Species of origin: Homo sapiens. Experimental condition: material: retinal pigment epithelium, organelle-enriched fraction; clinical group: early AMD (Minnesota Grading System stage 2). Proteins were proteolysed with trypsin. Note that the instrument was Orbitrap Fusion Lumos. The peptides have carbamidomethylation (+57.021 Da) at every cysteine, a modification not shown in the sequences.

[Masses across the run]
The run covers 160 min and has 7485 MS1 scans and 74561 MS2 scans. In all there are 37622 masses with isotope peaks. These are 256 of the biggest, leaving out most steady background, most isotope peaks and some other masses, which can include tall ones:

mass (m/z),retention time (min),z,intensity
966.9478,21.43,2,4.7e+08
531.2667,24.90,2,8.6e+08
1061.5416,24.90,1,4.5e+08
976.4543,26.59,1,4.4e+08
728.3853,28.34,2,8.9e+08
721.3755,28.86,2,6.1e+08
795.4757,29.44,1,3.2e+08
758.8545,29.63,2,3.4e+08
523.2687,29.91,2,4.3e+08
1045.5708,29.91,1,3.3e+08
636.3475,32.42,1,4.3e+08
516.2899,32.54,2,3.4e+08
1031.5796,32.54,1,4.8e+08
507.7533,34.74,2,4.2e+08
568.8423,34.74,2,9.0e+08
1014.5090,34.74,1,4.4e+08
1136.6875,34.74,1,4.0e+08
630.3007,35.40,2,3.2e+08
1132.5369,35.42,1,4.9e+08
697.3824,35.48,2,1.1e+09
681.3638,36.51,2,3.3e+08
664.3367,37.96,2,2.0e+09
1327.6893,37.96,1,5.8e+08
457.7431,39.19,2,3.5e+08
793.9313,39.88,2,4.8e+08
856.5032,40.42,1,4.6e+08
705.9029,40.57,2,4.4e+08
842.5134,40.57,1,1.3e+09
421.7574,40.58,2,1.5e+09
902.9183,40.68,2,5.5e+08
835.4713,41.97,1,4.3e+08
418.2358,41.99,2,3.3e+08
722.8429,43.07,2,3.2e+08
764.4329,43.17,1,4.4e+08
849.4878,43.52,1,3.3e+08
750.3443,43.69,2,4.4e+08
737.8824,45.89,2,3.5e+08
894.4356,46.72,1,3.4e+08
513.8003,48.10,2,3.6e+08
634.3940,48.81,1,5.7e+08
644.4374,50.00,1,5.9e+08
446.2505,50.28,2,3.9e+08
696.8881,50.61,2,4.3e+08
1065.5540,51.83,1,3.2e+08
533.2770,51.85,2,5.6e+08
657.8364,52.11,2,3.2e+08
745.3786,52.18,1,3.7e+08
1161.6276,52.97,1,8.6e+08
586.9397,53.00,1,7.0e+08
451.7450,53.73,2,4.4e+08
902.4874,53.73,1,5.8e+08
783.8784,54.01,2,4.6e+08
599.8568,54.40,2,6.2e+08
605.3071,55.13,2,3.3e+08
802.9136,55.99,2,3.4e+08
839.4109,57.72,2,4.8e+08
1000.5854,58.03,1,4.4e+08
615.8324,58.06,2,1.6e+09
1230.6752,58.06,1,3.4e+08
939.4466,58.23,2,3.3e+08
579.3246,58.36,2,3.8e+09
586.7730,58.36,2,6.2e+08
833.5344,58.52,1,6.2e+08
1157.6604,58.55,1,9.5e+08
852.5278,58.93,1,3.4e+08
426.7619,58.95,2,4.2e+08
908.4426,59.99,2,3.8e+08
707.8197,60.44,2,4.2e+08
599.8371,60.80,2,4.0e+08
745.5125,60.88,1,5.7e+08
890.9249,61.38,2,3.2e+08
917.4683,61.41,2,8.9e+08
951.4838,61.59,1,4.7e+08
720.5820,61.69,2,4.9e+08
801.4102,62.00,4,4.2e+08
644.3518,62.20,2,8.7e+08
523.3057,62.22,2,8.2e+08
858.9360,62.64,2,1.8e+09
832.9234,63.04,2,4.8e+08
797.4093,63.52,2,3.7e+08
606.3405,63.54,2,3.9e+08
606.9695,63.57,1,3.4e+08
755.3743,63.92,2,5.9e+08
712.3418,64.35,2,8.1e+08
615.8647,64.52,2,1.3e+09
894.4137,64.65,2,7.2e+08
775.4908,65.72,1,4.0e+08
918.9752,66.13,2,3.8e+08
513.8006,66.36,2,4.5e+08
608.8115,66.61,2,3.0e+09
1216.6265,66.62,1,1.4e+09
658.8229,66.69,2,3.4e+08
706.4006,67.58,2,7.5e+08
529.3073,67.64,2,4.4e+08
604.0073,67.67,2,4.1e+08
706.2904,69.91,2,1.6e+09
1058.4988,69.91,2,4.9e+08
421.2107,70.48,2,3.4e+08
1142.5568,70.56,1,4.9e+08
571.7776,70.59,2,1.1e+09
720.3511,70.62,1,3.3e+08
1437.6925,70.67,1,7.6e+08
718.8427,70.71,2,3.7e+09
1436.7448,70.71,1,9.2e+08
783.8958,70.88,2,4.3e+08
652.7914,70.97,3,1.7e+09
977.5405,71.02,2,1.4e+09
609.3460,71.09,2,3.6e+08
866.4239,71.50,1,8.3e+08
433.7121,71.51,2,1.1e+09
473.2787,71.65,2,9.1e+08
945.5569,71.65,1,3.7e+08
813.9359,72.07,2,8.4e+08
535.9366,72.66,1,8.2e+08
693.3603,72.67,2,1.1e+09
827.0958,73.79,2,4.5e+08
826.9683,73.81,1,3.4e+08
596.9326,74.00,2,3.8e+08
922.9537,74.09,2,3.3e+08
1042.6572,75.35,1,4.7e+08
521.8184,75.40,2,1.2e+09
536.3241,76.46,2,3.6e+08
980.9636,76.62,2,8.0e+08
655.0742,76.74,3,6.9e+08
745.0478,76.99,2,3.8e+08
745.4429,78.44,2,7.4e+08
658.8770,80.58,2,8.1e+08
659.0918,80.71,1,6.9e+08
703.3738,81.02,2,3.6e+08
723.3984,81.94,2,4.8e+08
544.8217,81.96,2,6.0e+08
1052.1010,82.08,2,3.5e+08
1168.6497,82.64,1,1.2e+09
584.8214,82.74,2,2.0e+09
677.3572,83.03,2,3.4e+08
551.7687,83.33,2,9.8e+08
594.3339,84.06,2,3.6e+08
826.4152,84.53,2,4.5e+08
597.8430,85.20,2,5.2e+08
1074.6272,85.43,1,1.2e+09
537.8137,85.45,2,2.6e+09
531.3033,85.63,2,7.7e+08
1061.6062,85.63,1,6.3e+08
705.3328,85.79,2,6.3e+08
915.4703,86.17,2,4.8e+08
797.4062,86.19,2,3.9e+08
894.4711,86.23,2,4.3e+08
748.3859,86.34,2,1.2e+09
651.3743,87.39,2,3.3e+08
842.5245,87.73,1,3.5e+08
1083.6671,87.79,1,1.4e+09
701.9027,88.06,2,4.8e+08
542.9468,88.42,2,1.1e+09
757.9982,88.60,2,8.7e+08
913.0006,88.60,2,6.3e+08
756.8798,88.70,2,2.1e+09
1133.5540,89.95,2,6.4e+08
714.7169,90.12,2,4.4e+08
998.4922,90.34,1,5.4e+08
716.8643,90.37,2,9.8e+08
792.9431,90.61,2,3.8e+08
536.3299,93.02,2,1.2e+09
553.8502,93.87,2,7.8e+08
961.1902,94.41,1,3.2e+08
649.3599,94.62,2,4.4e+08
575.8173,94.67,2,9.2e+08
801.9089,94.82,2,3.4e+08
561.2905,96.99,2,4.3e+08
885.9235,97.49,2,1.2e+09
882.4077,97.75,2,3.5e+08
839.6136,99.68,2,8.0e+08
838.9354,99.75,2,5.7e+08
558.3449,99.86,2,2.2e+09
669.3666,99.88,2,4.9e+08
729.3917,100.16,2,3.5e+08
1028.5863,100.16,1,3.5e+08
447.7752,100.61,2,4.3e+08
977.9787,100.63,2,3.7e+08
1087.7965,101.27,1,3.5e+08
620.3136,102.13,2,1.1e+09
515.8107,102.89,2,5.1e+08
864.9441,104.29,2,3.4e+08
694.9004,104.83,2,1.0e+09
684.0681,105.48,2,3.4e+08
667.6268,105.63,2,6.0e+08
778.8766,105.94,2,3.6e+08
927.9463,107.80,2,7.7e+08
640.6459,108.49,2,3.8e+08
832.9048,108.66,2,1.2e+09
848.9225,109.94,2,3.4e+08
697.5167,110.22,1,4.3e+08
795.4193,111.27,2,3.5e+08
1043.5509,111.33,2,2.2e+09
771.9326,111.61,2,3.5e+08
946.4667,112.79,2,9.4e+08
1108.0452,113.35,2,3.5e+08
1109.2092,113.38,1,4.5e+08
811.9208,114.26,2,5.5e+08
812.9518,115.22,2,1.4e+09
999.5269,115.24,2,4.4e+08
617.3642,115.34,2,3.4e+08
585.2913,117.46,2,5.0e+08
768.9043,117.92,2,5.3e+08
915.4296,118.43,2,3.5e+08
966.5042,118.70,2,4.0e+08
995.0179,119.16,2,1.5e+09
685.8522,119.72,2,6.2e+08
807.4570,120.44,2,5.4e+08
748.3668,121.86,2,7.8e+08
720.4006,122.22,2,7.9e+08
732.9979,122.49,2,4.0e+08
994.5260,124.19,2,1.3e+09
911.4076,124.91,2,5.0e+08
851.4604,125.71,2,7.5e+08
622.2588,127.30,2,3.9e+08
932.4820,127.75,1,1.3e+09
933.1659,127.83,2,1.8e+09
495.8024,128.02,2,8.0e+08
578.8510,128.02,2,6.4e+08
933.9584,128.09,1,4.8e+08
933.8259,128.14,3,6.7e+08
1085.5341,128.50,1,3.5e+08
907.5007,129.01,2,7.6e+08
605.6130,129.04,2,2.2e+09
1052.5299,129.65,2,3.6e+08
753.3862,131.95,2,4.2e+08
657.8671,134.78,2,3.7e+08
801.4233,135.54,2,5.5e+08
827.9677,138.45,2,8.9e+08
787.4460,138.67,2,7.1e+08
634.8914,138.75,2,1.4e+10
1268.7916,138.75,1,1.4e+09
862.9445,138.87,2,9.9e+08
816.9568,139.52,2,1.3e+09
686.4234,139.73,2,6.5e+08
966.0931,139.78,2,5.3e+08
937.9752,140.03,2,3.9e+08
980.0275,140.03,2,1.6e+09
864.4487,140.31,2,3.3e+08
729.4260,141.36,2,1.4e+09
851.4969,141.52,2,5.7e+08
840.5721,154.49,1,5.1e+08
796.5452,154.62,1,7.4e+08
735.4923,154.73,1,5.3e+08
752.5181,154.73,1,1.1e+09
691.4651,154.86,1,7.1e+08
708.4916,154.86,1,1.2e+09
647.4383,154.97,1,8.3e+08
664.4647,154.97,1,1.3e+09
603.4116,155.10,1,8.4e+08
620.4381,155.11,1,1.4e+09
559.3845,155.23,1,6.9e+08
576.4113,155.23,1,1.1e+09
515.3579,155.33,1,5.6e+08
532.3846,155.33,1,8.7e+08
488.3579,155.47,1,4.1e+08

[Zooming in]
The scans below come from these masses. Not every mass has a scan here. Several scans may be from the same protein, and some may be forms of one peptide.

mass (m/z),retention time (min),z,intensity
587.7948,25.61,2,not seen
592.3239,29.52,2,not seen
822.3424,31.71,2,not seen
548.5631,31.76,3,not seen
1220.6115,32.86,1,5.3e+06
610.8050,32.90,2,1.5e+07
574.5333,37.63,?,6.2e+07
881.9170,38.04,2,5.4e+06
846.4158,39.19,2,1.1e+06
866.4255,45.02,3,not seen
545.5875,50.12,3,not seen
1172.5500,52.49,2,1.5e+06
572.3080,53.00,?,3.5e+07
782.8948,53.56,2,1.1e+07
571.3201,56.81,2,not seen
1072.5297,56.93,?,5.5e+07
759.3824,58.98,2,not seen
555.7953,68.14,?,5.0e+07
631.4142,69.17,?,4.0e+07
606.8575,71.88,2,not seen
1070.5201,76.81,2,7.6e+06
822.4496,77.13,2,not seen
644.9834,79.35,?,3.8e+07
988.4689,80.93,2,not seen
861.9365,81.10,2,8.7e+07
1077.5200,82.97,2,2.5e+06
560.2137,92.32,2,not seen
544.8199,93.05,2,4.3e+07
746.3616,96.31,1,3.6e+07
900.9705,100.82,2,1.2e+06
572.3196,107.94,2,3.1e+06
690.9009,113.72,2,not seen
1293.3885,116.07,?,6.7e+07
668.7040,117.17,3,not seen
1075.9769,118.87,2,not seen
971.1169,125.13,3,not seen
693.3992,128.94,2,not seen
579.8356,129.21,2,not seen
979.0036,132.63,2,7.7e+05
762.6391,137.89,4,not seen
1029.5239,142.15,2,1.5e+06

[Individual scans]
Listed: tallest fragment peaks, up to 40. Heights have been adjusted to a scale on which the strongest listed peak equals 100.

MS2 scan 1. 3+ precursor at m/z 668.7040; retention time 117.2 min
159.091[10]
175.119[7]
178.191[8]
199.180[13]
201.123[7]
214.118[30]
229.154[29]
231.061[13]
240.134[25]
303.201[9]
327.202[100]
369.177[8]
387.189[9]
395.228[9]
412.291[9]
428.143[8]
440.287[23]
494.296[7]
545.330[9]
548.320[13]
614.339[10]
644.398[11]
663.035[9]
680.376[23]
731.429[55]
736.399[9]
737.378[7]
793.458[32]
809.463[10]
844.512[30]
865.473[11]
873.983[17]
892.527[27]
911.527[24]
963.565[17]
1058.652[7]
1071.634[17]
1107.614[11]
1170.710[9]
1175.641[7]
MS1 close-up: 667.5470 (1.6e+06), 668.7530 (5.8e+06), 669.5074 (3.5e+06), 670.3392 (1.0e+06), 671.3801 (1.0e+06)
Candidates, best first:
  EKEFGDKVNLLSVLE(+14.02)AAK | very low
  EKEFGDKVNLLSVLEAAK(+14.02) | very low
Protein: Peroxiredoxin-like 2A (PRXL2A, Q9BRX8), if the peptide is right
Explained peaks (best match): 201.12 (y2-NH3); 240.13 (b2-H2O); 327.20 (int(VNL)); 369.18 (b3-H2O); 387.19 (b3); 440.29 (int(VNLL)); 545.33 (y5); 644.40 (y6); 663.04 (p-NH3^3); 731.43 (y7); 809.46 (y15^2); 844.51 (y8); 865.47 (y16-NH3^2); 873.98 (y16^2); 1071.63 (y10); 1170.71 (y11)

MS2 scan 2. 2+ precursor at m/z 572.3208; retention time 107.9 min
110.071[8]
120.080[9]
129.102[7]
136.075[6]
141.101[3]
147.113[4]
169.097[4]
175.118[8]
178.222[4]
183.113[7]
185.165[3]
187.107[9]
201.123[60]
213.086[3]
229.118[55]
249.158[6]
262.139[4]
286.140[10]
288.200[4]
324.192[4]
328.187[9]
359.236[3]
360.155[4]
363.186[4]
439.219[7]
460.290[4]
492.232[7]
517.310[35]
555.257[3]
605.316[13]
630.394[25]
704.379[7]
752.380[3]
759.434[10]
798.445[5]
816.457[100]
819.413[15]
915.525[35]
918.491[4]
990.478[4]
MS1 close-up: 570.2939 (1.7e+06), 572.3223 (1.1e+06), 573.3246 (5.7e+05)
Candidates, best first:
  DLVGELGTALR | high
Protein: Tissue alpha-L-fucosidase (FUCA1, P04066)
Explained peaks: 175.12 (y1); 201.12 (a2); 229.12 (b2); 286.14 (int(VGE)); 288.20 (y2); 328.19 (b3); 359.24 (y3); 460.29 (y4); 517.31 (y5); 630.39 (y6); 759.43 (y7); 798.45 (y8-H2O); 816.46 (y8); 915.53 (y9)

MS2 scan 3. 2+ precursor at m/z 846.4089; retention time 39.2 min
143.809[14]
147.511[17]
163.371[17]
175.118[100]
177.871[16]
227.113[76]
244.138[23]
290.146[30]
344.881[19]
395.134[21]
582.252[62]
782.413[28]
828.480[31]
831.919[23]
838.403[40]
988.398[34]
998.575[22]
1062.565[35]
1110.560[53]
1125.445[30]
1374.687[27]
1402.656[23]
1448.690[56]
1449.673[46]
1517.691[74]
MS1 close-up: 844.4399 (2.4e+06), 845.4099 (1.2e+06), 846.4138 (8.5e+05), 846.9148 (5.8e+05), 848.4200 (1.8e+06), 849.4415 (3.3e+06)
Candidates, best first:
  SRPIIHFGSDYEDR | fairly high
Protein: Major prion protein (PRNP, P04156)
Explained peaks: 175.12 (y1); 227.11 (b2-NH3); 244.14 (b2); 290.15 (y2); 582.25 (y4); 988.40 (y8); 1110.56 (b10); 1125.45 (y9); 1402.66 (b12); 1448.69 (y12); 1517.69 (b13)

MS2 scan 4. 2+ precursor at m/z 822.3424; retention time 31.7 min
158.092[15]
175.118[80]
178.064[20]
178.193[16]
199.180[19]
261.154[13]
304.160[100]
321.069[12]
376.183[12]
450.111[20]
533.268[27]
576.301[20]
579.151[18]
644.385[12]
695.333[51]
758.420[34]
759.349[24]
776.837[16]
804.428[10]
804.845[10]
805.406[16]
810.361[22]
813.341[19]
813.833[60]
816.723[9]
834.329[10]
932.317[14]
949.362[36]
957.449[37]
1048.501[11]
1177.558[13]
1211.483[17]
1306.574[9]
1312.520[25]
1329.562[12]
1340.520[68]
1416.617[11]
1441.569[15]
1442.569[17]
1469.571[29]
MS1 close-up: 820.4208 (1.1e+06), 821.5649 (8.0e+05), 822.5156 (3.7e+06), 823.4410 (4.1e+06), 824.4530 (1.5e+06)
Candidates, best first:
  CCEEVRDYVEER | high
Protein: Guanine nucleotide-binding protein G(T) subunit gamma-T1 (GNGT1, P63211)
Explained peaks: 158.09 (y1-NH3); 175.12 (y1); 304.16 (y2); 321.07 (b2); 450.11 (b3); 533.27 (y8^2); 579.15 (b4); 695.33 (y5); 810.36 (y6); 813.34 (p-H2O^2); 813.83 (p-NH3^2); 834.33 (b6); 932.32 (b7-NH3); 949.36 (b7); 1048.50 (y8-NH3); 1177.56 (y9-NH3); 1211.48 (b9); 1306.57 (y10-NH3); 1312.52 (a10); 1340.52 (b10); 1441.57 (a11); 1442.57 (a11 M+1); 1469.57 (b11)

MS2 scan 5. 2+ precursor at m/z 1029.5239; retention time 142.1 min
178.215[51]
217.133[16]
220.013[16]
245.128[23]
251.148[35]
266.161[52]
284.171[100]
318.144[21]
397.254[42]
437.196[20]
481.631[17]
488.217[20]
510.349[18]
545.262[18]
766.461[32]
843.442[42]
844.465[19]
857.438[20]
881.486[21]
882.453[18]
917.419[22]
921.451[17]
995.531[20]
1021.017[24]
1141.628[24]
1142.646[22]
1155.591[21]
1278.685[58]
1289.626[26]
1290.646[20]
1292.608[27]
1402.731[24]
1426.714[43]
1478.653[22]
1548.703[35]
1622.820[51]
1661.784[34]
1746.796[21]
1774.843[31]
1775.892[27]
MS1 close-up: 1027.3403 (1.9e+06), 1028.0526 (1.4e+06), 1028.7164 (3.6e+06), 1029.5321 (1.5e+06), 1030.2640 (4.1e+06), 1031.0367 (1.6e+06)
Candidates, best first:
  VGSEPFYHLFDGQALLHK | fairly high
Protein: Retinoid isomerohydrolase (RPE65, Q16518)
Explained peaks: 217.13 (int(PF-CO)); 245.13 (int(PF)); 251.15 (int(HL)); 266.16 (y2-H2O); 284.17 (y2); 397.25 (y3); 510.35 (y4); 766.46 (y7); 843.44 (y14^2); 881.49 (y8); 917.42 (b8); 1021.02 (p-NH3^2); 1141.63 (y10); 1278.69 (y11); 1292.61 (b11); 1548.70 (b14); 1661.78 (b15)

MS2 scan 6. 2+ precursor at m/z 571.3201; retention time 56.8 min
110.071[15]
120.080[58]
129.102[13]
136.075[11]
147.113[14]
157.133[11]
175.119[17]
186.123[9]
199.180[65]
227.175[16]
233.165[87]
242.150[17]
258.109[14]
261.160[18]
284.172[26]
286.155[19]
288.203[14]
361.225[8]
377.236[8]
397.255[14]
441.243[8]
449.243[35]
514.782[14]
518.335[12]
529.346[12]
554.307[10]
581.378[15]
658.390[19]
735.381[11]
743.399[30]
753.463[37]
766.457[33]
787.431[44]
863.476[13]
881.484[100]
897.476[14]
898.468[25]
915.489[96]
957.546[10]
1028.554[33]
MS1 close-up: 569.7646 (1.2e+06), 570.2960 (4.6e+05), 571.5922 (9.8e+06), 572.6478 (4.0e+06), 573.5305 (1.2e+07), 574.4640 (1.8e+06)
Compared with scan 5, the neutral mass is about 916.41 Da lighter. The peaks in common include that scan's y2, y3, y7 and y8.
Candidates, best first:
  LFDGQALLHK | high
Protein: Retinoid isomerohydrolase (RPE65, Q16518)
Explained peaks: 110.07 (imm H); 120.08 (imm F); 129.10 (y1-H2O); 147.11 (y1); 199.18 (int(LL-CO)); 227.18 (int(LL)); 233.17 (a2); 261.16 (b2); 284.17 (y2); 397.26 (y3); 441.24 (y8^2); 514.78 (y9^2); 581.38 (y5); 766.46 (y7); 863.48 (y8-H2O); 881.48 (y8); 1028.55 (y9)

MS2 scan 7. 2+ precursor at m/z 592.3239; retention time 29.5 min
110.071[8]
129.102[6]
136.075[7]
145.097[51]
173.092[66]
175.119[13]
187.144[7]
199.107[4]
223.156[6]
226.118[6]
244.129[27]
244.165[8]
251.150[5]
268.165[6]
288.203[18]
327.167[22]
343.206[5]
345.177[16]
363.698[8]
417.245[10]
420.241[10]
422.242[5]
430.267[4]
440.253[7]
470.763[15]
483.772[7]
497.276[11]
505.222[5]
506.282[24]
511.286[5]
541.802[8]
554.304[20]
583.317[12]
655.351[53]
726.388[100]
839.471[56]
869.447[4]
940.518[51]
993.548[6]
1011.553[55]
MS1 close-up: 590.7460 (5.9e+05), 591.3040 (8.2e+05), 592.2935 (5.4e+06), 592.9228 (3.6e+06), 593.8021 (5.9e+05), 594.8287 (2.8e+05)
Candidates, best first:
  TAATLATHELR | high
Protein: Leucine-rich repeat-containing protein 47 (LRRC47, Q8N1G4)
Explained peaks: 110.07 (imm H); 145.10 (a2); 173.09 (b2); 175.12 (y1); 226.12 (b3-H2O); 244.13 (b3); 288.20 (y2); 327.17 (b4-H2O); 345.18 (b4); 363.70 (y6^2); 417.25 (y3); 420.24 (y7^2); 440.25 (b5-H2O); 470.76 (y8^2); 497.28 (y9-H2O^2); 506.28 (y9^2); 511.29 (b6-H2O); 541.80 (y10^2); 554.30 (y4); 583.32 (p-H2O^2); 655.35 (y5); 726.39 (y6); 839.47 (y7); 940.52 (y8); 993.55 (y9-H2O); 1011.55 (y9)

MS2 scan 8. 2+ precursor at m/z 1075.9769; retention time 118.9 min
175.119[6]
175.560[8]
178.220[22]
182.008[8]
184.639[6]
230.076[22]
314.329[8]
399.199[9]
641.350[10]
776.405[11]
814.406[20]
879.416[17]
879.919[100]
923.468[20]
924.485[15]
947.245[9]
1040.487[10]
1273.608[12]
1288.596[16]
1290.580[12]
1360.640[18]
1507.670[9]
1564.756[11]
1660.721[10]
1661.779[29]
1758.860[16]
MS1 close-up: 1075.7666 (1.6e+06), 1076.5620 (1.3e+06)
Candidates, best first: none found

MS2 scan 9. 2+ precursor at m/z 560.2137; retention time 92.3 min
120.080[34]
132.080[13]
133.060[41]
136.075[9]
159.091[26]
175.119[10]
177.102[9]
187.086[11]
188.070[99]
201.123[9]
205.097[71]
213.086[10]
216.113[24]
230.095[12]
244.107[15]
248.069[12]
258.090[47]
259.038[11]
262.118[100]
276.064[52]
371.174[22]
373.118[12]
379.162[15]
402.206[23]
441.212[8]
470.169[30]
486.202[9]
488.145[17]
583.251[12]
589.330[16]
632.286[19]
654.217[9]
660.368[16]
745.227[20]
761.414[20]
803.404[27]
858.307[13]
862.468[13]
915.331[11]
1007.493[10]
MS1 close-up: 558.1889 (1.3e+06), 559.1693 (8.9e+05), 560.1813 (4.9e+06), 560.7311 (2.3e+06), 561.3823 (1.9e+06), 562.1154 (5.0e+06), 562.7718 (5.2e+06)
Candidates, best first:
  DCPDPCIGW | high
Protein: Acid ceramidase (ASAH1, Q13510)
Explained peaks: 159.09 (imm W); 187.09 (y1-H2O); 205.10 (y1); 244.11 (y2-H2O); 248.07 (a2); 262.12 (y2); 276.06 (b2); 371.17 (int(PCI)); 373.12 (b3); 470.17 (int(CPDP)); 486.20 (int(DPCI)); 488.15 (b4); 583.25 (int(PDPCI)); 632.29 (y5); 745.23 (b6); 858.31 (b7); 915.33 (b8)

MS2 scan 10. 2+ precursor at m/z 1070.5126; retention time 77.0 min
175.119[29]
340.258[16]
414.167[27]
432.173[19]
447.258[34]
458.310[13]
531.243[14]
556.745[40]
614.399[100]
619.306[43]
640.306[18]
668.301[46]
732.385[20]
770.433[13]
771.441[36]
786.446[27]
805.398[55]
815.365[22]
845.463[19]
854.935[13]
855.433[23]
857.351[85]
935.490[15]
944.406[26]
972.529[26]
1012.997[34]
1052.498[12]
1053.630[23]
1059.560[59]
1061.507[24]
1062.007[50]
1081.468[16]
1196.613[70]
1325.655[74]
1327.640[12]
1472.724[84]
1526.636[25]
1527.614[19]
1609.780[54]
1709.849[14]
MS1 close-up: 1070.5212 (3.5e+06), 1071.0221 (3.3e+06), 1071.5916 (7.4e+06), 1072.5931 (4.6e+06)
Candidates, best first:
  DGSTAVHFEHSWGDGVAVLR | high
Protein: Carnitine O-palmitoyltransferase 2, mitochondrial (CPT2, P23786)
Explained peaks: 175.12 (y1); 414.17 (b5-H2O); 432.17 (b5); 458.31 (y4); 531.24 (b6); 614.40 (y6); 640.31 (a7); 668.30 (b7); 786.45 (y8); 805.40 (y14^2); 815.37 (b8); 854.94 (y15^2); 855.43 (y15^2 M+1); 944.41 (b9); 972.53 (y9); 1013.00 (y19^2); 1059.56 (y10); 1061.51 (p-H2O^2); 1062.01 (p-NH3^2); 1081.47 (b10); 1196.61 (y11); 1325.66 (y12); 1472.72 (y13); 1526.64 (b14); 1609.78 (y14)

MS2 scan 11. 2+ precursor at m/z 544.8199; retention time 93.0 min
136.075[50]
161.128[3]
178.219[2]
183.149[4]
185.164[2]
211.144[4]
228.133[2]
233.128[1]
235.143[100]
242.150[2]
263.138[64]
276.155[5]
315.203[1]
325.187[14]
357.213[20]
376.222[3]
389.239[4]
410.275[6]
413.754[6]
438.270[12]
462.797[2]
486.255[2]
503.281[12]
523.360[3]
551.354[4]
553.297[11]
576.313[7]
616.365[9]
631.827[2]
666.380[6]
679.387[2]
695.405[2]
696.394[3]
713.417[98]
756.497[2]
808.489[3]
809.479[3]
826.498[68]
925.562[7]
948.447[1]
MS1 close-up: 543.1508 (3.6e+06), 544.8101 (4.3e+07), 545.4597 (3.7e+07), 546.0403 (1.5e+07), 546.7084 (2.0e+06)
Candidates, best first: unidentified

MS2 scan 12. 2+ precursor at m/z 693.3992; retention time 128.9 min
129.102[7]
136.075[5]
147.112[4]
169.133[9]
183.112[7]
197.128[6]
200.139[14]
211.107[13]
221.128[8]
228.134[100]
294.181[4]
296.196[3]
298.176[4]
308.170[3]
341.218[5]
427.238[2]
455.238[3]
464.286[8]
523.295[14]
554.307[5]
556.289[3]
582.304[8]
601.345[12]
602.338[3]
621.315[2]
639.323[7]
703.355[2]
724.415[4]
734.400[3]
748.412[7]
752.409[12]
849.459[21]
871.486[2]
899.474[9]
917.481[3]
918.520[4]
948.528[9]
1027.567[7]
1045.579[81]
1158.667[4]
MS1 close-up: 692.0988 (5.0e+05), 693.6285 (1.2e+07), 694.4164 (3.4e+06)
Candidates, best first:
  INIPVTFHGLFK | high
Protein: Retinoid isomerohydrolase (RPE65, Q16518)
Explained peaks: 129.10 (y1-H2O); 147.11 (y1); 169.13 (int(PV-CO)); 197.13 (int(PV)); 200.14 (a2); 211.11 (b2-NH3); 228.13 (b2); 294.18 (y2); 298.18 (int(PVT)); 308.17 (int(HGL)); 341.22 (b3); 455.24 (int(FHGL)); 464.29 (y4); 523.30 (y9^2); 582.30 (int(PVTFH)); 601.35 (y5); 639.32 (int(PVTFHG)); 748.41 (y6); 849.46 (y7); 948.53 (y8); 1027.57 (y9-H2O); 1045.58 (y9); 1158.67 (y10)

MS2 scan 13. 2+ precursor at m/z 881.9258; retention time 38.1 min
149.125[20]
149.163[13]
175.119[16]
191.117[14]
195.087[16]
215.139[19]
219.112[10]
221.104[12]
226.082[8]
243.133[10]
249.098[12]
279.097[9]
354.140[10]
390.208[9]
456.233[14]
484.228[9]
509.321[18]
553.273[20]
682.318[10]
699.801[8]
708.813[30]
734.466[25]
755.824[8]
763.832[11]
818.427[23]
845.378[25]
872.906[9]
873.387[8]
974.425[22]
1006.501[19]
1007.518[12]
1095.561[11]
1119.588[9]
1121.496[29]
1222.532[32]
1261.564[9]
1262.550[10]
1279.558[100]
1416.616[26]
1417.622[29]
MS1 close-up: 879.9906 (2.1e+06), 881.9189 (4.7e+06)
Candidates, best first:
  EIYDFMDDPKPHKK | fairly high
Protein: Phosphatidylserine synthase 2 (PTDSS2, Q9BVG9)
Explained peaks: 215.14 (a2); 243.13 (b2); 509.32 (y4); 734.47 (y6); 872.91 (p-H2O^2); 1095.56 (y9)
Likely co-fragmented peptide: FAQHGTFEYEYSQR (2+), giving 175.12 (y1); 219.11 (b2); 390.21 (y3); 484.23 (b4); 553.27 (y4); 682.32 (y5); 845.38 (y6); 974.43 (y7); 1121.50 (y8); 1222.53 (y9); 1279.56 (y10); 1416.62 (y11)

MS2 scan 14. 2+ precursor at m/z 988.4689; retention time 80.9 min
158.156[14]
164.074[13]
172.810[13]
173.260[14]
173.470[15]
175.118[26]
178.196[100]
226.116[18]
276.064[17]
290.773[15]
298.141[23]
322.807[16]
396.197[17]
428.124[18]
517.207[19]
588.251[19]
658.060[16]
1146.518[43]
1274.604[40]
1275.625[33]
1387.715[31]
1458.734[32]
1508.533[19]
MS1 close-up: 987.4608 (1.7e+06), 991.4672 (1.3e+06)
Candidates, best first:
  DCLQALKDEFHQDLSR selected as M+1 | fairly high
Protein: Xylosyl- and glucuronyltransferase LARGE2 (LARGE2, Q8N3Y3)
Explained peaks: 175.12 (y1); 276.06 (b2); 517.21 (b4); 588.25 (b5); 1146.52 (y9); 1274.60 (y10); 1387.72 (y11); 1458.73 (y12)

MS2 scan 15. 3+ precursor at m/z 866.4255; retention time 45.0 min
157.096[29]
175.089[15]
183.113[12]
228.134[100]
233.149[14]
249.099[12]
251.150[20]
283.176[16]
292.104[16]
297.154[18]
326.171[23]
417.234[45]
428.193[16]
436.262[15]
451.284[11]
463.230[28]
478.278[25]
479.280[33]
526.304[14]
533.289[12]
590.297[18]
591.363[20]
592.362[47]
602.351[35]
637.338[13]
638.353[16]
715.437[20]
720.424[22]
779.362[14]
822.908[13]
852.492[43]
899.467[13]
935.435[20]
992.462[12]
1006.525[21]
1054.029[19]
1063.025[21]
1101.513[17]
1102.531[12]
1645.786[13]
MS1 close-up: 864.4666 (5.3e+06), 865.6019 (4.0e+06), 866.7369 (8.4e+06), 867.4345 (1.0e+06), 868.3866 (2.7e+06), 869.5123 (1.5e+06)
Candidates, best first:
  GVAMNPVEHP(+15.99)FGGGNHQHIGKPSTI | low
  GVAMNPVEHPFGGGNH(+15.99)QHIGKPSTI | very low
  GVAMNP(+15.99)VEHPFGGGNHQHIGKPSTI | very low
Protein: Large ribosomal subunit protein uL2 (RPL8, P62917), if the peptide is right
Explained peaks (best match): 157.10 (b2); 228.13 (b3); 233.15 (y2); 251.15 (int(HI)); 283.18 (int(GKP)); 326.17 (int(PVE)); 417.23 (y4); 436.26 (int(HIGK)); 463.23 (int(PVEH)); 602.35 (y6); 715.44 (y7); 822.91 (y16-H2O^2); 852.49 (y8); 935.44 (b9); 1054.03 (y20-H2O^2); 1063.03 (y20^2); 1645.79 (y16-NH3)

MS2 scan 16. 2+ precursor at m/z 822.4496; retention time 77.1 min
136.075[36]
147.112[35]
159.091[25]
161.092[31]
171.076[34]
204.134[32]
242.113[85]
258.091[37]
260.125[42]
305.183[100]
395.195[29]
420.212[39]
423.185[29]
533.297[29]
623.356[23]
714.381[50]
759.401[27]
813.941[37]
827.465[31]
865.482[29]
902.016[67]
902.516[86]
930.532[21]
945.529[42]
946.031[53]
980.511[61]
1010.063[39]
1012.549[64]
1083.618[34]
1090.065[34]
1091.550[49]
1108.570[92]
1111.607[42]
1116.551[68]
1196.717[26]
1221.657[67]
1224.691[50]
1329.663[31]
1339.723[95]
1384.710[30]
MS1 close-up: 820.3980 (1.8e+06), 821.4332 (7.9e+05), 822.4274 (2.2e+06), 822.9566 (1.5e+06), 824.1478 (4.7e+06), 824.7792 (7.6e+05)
Candidates, best first:
  SREVLELGQVLDTGK | high
Protein: Protein canopy homolog 4 (CNPY4, Q8N129)
Explained peaks: 147.11 (y1); 204.13 (y2); 305.18 (y3); 420.21 (y4); 533.30 (y5); 714.38 (b6); 813.94 (p-NH3^2); 827.47 (b7); 930.53 (y9); 1012.55 (b9); 1083.62 (a10); 1111.61 (b10); 1224.69 (b11); 1339.72 (b12)

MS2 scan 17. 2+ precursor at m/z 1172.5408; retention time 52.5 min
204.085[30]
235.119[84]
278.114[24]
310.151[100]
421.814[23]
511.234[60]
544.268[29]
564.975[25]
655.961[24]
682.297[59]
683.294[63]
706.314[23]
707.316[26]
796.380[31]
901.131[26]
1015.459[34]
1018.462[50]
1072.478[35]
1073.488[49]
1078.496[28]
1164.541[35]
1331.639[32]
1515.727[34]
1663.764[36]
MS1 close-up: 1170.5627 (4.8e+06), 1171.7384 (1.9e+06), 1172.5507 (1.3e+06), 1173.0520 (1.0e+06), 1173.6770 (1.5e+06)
Candidates, best first:
  TAHPHIENDGTVYNIGNCFGK | fairly high
Protein: Retinoid isomerohydrolase (RPE65, Q16518)
Explained peaks: 310.15 (b3); 511.23 (y4); 544.27 (b5); 682.30 (y6); 706.31 (int(PHIEND)); 1015.46 (b9); 1072.48 (b10)

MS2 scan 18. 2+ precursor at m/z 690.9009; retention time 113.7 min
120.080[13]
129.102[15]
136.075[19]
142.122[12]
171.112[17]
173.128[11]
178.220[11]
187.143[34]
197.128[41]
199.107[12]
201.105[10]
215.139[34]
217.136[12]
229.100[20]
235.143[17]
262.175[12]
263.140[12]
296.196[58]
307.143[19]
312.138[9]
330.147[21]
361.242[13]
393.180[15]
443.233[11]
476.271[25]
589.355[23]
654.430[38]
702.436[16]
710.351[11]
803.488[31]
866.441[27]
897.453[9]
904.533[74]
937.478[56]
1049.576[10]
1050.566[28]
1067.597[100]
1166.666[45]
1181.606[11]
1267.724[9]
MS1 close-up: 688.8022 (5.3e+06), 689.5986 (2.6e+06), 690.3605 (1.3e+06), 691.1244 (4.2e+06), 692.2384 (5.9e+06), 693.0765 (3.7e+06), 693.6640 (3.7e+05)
Candidates, best first: no peptide assigned

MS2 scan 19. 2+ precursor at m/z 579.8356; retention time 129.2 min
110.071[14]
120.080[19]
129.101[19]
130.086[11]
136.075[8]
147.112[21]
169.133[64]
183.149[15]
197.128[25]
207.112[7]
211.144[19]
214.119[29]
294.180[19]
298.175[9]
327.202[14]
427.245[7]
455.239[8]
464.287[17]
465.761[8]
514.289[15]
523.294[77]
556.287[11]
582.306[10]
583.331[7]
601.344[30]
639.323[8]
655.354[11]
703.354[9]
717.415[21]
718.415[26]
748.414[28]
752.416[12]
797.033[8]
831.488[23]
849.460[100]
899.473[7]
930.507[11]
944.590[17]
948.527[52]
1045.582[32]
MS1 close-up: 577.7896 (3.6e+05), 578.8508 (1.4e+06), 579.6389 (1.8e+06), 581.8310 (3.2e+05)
Relative to scan 12, this peptide measures about 227.13 Da lighter. Shared peaks include that scan's y2, y4, y5, y6, y7, y8, y9 and y9^2.
Candidates, best first:
  IPVTFHGLFK | high
Protein: Retinoid isomerohydrolase (RPE65, Q16518)
Explained peaks: 110.07 (imm H); 120.08 (imm F); 129.10 (y1-H2O); 130.09 (y1-NH3); 147.11 (y1); 169.13 (int(PV-CO)); 183.15 (a2); 197.13 (int(PV)); 211.14 (b2); 294.18 (y2); 298.18 (int(PVT)); 455.24 (int(FHGL)); 464.29 (y4); 465.76 (y8-H2O^2); 514.29 (y9-H2O^2); 523.29 (y9^2); 582.31 (int(PVTFH)); 601.34 (y5); 639.32 (int(PVTFHG)); 748.41 (y6); 849.46 (y7); 948.53 (y8); 1045.58 (y9)

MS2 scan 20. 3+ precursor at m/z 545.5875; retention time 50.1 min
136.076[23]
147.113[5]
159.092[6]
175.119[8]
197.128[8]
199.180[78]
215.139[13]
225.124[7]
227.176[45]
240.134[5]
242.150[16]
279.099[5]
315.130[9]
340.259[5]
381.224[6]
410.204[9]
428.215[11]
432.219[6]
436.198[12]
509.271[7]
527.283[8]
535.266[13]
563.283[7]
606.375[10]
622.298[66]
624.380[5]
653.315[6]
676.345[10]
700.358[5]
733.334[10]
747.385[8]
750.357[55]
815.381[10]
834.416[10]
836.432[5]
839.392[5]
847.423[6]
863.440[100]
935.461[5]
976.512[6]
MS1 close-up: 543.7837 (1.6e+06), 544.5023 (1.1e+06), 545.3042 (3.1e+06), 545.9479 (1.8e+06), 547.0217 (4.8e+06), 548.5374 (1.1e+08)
Candidates, best first:
  EIYDFMDDPKPHK | fairly high
Protein: Phosphatidylserine synthase 2 (PTDSS2, Q9BVG9)
Explained peaks: 136.08 (imm Y); 147.11 (y1); 215.14 (a2); 225.12 (b2-H2O); 381.22 (y3); 410.20 (y7-NH3^2); 606.38 (y5); 836.43 (y7)
Likely co-fragmented peptide: LILQSVCTR (2+), giving 175.12 (y1); 227.18 (b2); 340.26 (b3); 436.20 (y3); 535.27 (y4); 622.30 (y5); 750.36 (y6); 863.44 (y7)

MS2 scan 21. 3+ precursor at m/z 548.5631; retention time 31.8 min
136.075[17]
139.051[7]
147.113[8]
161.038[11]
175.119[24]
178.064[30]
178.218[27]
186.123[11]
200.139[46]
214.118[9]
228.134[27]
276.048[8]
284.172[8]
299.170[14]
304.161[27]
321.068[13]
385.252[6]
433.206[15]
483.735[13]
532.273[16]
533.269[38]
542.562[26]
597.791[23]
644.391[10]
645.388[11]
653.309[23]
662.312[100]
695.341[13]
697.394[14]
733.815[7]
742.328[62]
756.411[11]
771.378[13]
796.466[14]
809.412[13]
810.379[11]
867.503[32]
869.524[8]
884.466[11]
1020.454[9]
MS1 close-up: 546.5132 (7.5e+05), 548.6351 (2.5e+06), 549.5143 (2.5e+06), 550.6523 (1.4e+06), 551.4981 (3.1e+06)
The same neutral mass as scan 4, in a different charge state and at about the same time. The peaks in common include that scan's b2, y1, y2, y5 and y8^2.
Candidates, best first:
  CCEEVRDYVEER | high
Protein: Guanine nucleotide-binding protein G(T) subunit gamma-T1 (GNGT1, P63211)
Explained peaks: 136.08 (imm Y); 175.12 (y1); 304.16 (y2); 321.07 (b2); 433.21 (y3); 483.74 (y7^2); 532.27 (y4); 533.27 (y8^2); 542.56 (p-H2O^3); 597.79 (y9^2); 653.31 (y10-H2O^2); 662.31 (y10^2); 695.34 (y5); 733.82 (y11-NH3^2); 742.33 (y11^2)
Likely co-fragmented peptide: NLAVSQVVHK (2+), giving 147.11 (y1); 228.13 (b2); 284.17 (y2); 299.17 (b3); 697.39 (y6); 796.47 (y7); 867.50 (y8)

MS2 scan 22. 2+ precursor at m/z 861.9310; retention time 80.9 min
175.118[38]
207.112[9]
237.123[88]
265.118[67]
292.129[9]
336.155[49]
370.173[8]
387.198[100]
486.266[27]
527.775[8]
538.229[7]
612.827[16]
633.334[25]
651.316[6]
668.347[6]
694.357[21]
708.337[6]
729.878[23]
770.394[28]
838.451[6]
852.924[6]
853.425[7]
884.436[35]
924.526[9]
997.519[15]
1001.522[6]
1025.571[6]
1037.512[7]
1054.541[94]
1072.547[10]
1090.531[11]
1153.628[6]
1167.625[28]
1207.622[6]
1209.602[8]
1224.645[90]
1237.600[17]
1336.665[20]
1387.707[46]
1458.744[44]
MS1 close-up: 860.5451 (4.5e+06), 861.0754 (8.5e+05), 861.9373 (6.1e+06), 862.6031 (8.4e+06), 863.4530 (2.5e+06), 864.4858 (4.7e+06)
Candidates, best first:
  TYAYGLGLNHFVPDR | high
Protein: Retinoid isomerohydrolase (RPE65, Q16518)
Explained peaks: 175.12 (y1); 237.12 (a2); 265.12 (b2); 292.13 (int(AYG)); 336.16 (b3); 370.17 (y3-NH3); 387.20 (y3); 486.27 (y4); 527.78 (y9^2); 538.23 (b5-H2O); 612.83 (y11^2); 633.33 (y5); 651.32 (b6-H2O); 694.36 (y12^2); 708.34 (b7-H2O); 729.88 (y13^2); 770.39 (y6); 852.92 (p-H2O^2); 853.43 (p-NH3^2); 884.44 (y7); 997.52 (y8); 1037.51 (y9-NH3); 1054.54 (y9); 1090.53 (b10); 1167.63 (y10); 1207.62 (y11-NH3); 1209.60 (a11); 1224.65 (y11); 1237.60 (b11); 1336.67 (b12); 1387.71 (y12); 1458.74 (y13)

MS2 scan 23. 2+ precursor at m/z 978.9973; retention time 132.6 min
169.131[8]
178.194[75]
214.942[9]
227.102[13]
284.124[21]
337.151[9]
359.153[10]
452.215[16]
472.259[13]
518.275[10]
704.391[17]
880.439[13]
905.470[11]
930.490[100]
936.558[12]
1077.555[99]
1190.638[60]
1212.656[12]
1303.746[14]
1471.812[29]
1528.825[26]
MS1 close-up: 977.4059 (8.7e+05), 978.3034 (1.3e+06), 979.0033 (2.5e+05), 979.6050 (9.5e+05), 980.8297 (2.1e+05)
Candidates, best first:
  SDPEGPALLFPESELSIR | fairly high
Protein: Zinc transporter ZIP11 (SLC39A11, Q8N1S5)
Explained peaks: 227.10 (int(PE)); 284.12 (int(PEG)); 452.22 (int(PEGPA)); 704.39 (y6); 880.44 (b9); 930.49 (y8); 1077.56 (y9); 1190.64 (y10); 1471.81 (y13); 1528.83 (y14)

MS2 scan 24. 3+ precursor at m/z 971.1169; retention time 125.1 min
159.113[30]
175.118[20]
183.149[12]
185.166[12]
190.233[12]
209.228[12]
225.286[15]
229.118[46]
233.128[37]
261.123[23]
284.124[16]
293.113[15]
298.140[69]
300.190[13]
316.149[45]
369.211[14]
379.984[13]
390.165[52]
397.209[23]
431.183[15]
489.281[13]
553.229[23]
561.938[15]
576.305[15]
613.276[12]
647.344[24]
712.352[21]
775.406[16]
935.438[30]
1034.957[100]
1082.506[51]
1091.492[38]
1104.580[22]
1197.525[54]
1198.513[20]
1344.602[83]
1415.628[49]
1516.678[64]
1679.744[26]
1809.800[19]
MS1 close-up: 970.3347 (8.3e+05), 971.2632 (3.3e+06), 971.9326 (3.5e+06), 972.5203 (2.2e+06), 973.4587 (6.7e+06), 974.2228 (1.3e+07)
Candidates, best first:
  LDSVESVLPYEYTAFDFCQASEGKR | high
Protein: Transmembrane 9 superfamily member 2 (TM9SF2, Q99805)
Explained peaks: 175.12 (y1); 229.12 (b2); 233.13 (int(PY-CO)); 261.12 (int(PY)); 293.11 (int(YE)); 298.14 (b3-H2O); 300.19 (int(SVL)); 316.15 (b3); 390.17 (int(PYE)); 397.21 (b4-H2O); 489.28 (y4); 553.23 (int(PYEY)); 576.31 (y5); 613.28 (b6-H2O); 647.34 (y6); 712.35 (b7-H2O); 775.41 (y7); 935.44 (y8); 1034.96 (y17^2); 1082.51 (y9); 1091.49 (y18^2); 1197.53 (y10); 1344.60 (y11); 1415.63 (y12); 1516.68 (y13); 1679.74 (y14)

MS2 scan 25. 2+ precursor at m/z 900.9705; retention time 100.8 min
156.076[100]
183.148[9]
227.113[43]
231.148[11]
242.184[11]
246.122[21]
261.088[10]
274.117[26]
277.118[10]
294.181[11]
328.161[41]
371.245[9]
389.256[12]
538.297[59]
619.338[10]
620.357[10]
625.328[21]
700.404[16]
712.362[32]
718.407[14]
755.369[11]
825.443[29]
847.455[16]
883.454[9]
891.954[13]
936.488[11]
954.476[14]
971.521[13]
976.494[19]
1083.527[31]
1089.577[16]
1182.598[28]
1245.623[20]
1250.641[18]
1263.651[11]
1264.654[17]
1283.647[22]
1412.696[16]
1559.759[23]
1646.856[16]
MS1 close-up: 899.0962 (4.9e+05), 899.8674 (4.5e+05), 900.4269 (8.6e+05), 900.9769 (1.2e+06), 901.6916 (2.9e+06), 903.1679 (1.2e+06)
Candidates, best first:
  KLFETVEELSSPLTAH | high
Protein: Retinoid isomerohydrolase (RPE65, Q16518)
Explained peaks: 156.08 (y1); 227.11 (y2); 242.18 (b2); 277.12 (int(FE)); 328.16 (y3); 371.25 (b3-H2O); 389.26 (b3); 538.30 (y5); 619.34 (b5); 625.33 (y6); 700.40 (b6-H2O); 712.36 (y7); 718.41 (b6); 825.44 (y8); 847.46 (b7); 891.95 (p-H2O^2); 936.49 (y9-H2O); 954.48 (y9); 976.49 (b8); 1083.53 (y10); 1089.58 (b9); 1182.60 (y11); 1245.62 (b11-H2O); 1263.65 (b11); 1283.65 (y12); 1412.70 (y13); 1559.76 (y14)

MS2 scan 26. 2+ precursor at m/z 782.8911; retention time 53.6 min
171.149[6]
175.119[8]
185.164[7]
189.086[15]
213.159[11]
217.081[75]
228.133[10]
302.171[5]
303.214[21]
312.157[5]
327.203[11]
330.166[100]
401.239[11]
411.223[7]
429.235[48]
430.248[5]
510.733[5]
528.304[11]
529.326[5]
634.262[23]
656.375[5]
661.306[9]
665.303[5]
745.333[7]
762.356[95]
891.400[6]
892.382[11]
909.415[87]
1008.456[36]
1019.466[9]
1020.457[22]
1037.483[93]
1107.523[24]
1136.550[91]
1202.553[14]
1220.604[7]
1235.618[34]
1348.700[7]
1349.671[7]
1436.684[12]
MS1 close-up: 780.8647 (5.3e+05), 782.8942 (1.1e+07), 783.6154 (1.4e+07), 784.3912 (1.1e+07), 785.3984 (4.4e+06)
Candidates, best first: not identified

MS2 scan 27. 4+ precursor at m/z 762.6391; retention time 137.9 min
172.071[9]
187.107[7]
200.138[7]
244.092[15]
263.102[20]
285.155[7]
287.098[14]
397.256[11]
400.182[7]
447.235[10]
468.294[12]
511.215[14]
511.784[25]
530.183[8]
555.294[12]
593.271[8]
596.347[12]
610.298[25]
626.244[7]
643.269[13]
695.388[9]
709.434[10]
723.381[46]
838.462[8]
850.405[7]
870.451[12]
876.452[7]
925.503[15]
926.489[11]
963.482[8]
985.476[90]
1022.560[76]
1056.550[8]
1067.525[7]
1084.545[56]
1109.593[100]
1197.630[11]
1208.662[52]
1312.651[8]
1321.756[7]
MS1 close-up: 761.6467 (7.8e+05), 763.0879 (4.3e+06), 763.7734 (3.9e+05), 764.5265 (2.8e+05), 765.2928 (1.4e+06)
Candidates, best first:
  KGNFYIFDVLDQDGNIVSPSEIQAHLK | high
Protein: Carnitine O-palmitoyltransferase 2, mitochondrial (CPT2, P23786)
Explained peaks: 172.07 (int(GN)); 187.11 (int(VS)); 244.09 (int(DQ)); 263.10 (int(FD)); 285.16 (int(GNI)); 287.10 (int(DGN)); 397.26 (y3); 400.18 (int(DGNI)); 447.24 (b4); 468.29 (y4); 511.78 (y9^2); 593.27 (b5-NH3); 596.35 (y5); 610.30 (b5); 695.39 (a6); 709.43 (y6); 723.38 (b6); 870.45 (b7); 925.50 (y8); 985.48 (b8); 1022.56 (y9); 1056.55 (a9); 1067.53 (b9-NH3); 1084.55 (b9); 1109.59 (y10); 1197.63 (b10); 1208.66 (y11); 1312.65 (b11); 1321.76 (y12)

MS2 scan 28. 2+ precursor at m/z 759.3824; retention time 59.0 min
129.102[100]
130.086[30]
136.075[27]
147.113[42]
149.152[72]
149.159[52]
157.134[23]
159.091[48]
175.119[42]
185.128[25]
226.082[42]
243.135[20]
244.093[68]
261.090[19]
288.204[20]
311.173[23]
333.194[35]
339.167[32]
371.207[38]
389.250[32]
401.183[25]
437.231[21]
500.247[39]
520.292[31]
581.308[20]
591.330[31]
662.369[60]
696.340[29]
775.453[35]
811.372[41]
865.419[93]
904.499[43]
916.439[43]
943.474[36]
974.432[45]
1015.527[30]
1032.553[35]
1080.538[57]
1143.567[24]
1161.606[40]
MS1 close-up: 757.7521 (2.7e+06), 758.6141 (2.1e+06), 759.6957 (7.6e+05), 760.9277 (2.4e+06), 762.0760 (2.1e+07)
Candidates, best first:
  ENLEQEIAAMNKK | high
Protein: Mitofusin-2 (MFN2, O95140)
Explained peaks: 129.10 (y1-H2O); 130.09 (y1-NH3); 147.11 (y1); 226.08 (b2-H2O); 244.09 (b2); 339.17 (b3-H2O); 389.25 (y3); 520.29 (y4); 581.31 (y10^2); 591.33 (y5); 662.37 (y6); 775.45 (y7); 904.50 (y8); 1015.53 (y9-NH3); 1032.55 (y9); 1161.61 (y10)

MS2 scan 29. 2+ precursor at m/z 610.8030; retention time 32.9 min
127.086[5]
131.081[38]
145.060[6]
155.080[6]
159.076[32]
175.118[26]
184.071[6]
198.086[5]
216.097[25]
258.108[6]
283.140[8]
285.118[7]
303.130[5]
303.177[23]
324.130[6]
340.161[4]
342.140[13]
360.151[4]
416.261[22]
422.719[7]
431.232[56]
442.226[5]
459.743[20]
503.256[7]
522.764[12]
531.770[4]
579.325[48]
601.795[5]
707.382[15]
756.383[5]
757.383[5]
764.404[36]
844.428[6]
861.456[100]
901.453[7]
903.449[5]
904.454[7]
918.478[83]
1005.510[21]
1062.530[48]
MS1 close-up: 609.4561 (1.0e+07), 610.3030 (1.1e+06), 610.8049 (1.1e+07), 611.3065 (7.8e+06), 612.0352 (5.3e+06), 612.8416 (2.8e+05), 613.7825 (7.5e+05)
Candidates, best first:
  SAGSGPGQYLQR | high
Protein: Carnitine O-palmitoyltransferase 2, mitochondrial (CPT2, P23786)
Explained peaks: 127.09 (int(GP-CO)); 131.08 (a2); 145.06 (int(GS)); 155.08 (int(GP)); 159.08 (b2); 175.12 (y1); 198.09 (b3-H2O); 216.10 (b3); 283.14 (int(PGQ)); 285.12 (b4-H2O); 303.13 (b4); 303.18 (y2); 340.16 (int(GPGQ)); 342.14 (b5-H2O); 360.15 (b5); 416.26 (y3); 422.72 (y7-NH3^2); 431.23 (y7^2); 459.74 (y8^2); 503.26 (y9^2); 522.76 (y10-H2O^2); 531.77 (y10^2); 579.33 (y4); 601.80 (p-H2O^2); 707.38 (y5); 764.40 (y6); 844.43 (y7-NH3); 861.46 (y7); 901.45 (y8-NH3); 918.48 (y8); 1005.51 (y9); 1062.53 (y10)

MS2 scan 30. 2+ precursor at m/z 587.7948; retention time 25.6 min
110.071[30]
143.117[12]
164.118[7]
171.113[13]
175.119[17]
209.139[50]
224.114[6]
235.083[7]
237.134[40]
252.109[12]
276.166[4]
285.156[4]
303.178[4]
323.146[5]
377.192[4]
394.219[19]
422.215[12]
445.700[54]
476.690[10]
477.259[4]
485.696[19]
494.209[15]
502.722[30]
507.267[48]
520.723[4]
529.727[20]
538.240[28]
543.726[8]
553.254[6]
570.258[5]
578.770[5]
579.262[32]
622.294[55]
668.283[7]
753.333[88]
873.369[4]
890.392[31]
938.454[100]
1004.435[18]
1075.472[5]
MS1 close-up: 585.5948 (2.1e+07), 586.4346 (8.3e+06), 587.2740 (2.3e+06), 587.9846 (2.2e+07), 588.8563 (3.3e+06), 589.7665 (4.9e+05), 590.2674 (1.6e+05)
Candidates, best first:
  HVPYSVSETR | fairly high
Protein: Protein canopy homolog 4 (CNPY4, Q8N129)
Explained peaks: 110.07 (imm H); 175.12 (y1); 209.14 (a2); 237.13 (b2); 276.17 (y2); 938.45 (y8)
Likely co-fragmented peptide: VANHMDGFQR (2+), giving 171.11 (b2); 285.16 (b3); 303.18 (y2); 422.22 (b4); 507.27 (y4); 553.25 (b5); 622.29 (y5); 668.28 (b6); 753.33 (y6); 890.39 (y7); 1004.44 (y8); 1075.47 (y9)

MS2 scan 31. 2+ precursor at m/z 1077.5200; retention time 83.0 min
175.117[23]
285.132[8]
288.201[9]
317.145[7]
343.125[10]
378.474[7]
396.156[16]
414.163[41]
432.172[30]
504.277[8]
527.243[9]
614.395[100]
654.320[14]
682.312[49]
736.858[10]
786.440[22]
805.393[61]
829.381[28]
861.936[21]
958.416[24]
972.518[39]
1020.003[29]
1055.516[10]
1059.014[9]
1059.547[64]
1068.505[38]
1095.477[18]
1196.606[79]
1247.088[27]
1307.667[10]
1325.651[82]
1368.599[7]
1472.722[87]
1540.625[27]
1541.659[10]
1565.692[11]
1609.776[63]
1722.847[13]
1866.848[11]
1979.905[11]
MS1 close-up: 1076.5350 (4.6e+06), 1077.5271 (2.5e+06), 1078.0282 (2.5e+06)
Candidates, best first: unassigned

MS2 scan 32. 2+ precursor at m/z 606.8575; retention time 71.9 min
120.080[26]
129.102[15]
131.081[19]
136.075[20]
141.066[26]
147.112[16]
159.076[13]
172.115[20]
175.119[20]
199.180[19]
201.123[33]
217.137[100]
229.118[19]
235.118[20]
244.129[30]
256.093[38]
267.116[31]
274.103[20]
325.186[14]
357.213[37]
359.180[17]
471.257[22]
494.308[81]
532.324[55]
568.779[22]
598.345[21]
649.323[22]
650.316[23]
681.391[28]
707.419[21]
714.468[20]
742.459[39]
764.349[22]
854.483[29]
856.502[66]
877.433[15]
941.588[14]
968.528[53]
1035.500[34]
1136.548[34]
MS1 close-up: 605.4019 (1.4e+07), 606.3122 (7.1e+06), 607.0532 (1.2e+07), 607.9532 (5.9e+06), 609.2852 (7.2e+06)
Candidates, best first:
  RYVLPLNID(-18.01)K | medium
Protein: Retinoid isomerohydrolase (RPE65, Q16518), if the peptide is right
Explained peaks: 129.10 (y1-H2O); 136.08 (imm Y); 147.11 (y1); 244.13 (y2); 325.19 (int(PLN)); 357.21 (y3); 471.26 (y4); 532.32 (b4); 598.35 (p-NH3^2); 681.39 (y6); 714.47 (a6); 742.46 (b6); 856.50 (b7)

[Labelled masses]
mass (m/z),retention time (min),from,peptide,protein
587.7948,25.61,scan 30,HVPYSVSETR,CNPY4
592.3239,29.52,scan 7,TAATLATHELR,LRRC47
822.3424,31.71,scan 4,CCEEVRDYVEER,GNGT1
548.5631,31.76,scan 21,CCEEVRDYVEER,GNGT1
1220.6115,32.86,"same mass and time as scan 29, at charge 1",SAGSGPGQYLQR,CPT2
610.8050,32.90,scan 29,SAGSGPGQYLQR,CPT2
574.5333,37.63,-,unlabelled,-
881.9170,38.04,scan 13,EIYDFMDDPKPHKK,PTDSS2
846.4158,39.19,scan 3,SRPIIHFGSDYEDR,PRNP
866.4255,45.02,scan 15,GVAMNPVEHP(+15.99)FGGGNHQHIGKPSTI (uncertain),"RPL8, if the peptide is right"
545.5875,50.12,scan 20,EIYDFMDDPKPHK,PTDSS2
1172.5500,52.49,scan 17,TAHPHIENDGTVYNIGNCFGK,RPE65
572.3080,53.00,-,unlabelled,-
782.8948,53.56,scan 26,unlabelled,-
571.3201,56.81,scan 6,LFDGQALLHK,RPE65
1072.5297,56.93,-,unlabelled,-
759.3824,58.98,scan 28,ENLEQEIAAMNKK,MFN2
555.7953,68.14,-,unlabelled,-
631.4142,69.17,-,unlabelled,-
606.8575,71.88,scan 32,RYVLPLNID(-18.01)K (uncertain),"RPE65, if the peptide is right"
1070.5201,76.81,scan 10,DGSTAVHFEHSWGDGVAVLR,CPT2
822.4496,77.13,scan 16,SREVLELGQVLDTGK,CNPY4
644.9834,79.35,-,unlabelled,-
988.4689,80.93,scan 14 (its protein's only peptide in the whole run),DCLQALKDEFHQDLSR selected as M+1,LARGE2 (rests on one peptide)
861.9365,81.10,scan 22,TYAYGLGLNHFVPDR,RPE65
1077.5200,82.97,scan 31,unlabelled,-
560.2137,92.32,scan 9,DCPDPCIGW,ASAH1
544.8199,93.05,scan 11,unlabelled,-
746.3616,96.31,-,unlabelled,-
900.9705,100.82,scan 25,KLFETVEELSSPLTAH,RPE65
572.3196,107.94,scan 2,DLVGELGTALR,FUCA1
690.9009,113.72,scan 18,unlabelled,-
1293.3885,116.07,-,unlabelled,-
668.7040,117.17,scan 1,EKEFGDKVNLLSVLE(+14.02)AAK (only a guess),"PRXL2A, if the peptide is right"
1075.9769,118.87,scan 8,unlabelled,-
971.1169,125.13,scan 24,LDSVESVLPYEYTAFDFCQASEGKR,TM9SF2
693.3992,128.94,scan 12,INIPVTFHGLFK,RPE65
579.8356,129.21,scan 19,IPVTFHGLFK,RPE65
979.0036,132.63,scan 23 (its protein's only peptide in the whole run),SDPEGPALLFPESELSIR,SLC39A11 (rests on one peptide)
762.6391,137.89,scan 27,KGNFYIFDVLDQDGNIVSPSEIQAHLK,CPT2
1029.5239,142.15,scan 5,VGSEPFYHLFDGQALLHK,RPE65

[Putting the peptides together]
- Scans 5, 6, 12, 17, 19, 22 and 25: 7 peptides of Retinoid isomerohydrolase (RPE65, Q16518). These scans cover residues 14-29, 52-69, 178-198, 432-446 and 520-531 of its 533 residues. Scan 32 may belong here too.
- Scans 10, 27 and 29: 3 peptides of Carnitine O-palmitoyltransferase 2, mitochondrial (CPT2, P23786). These scans cover residues 26-37, 248-274 and 363-382 of its 658 residues.
- Scans 13 and 20: 2 peptides of Phosphatidylserine synthase 2 (PTDSS2, Q9BVG9). These scans cover residues 364-377 of its 487 residues.
- Scans 16 and 30: 2 peptides of Protein canopy homolog 4 (CNPY4, Q8N129). These scans cover residues 58-72 and 76-85 of its 248 residues.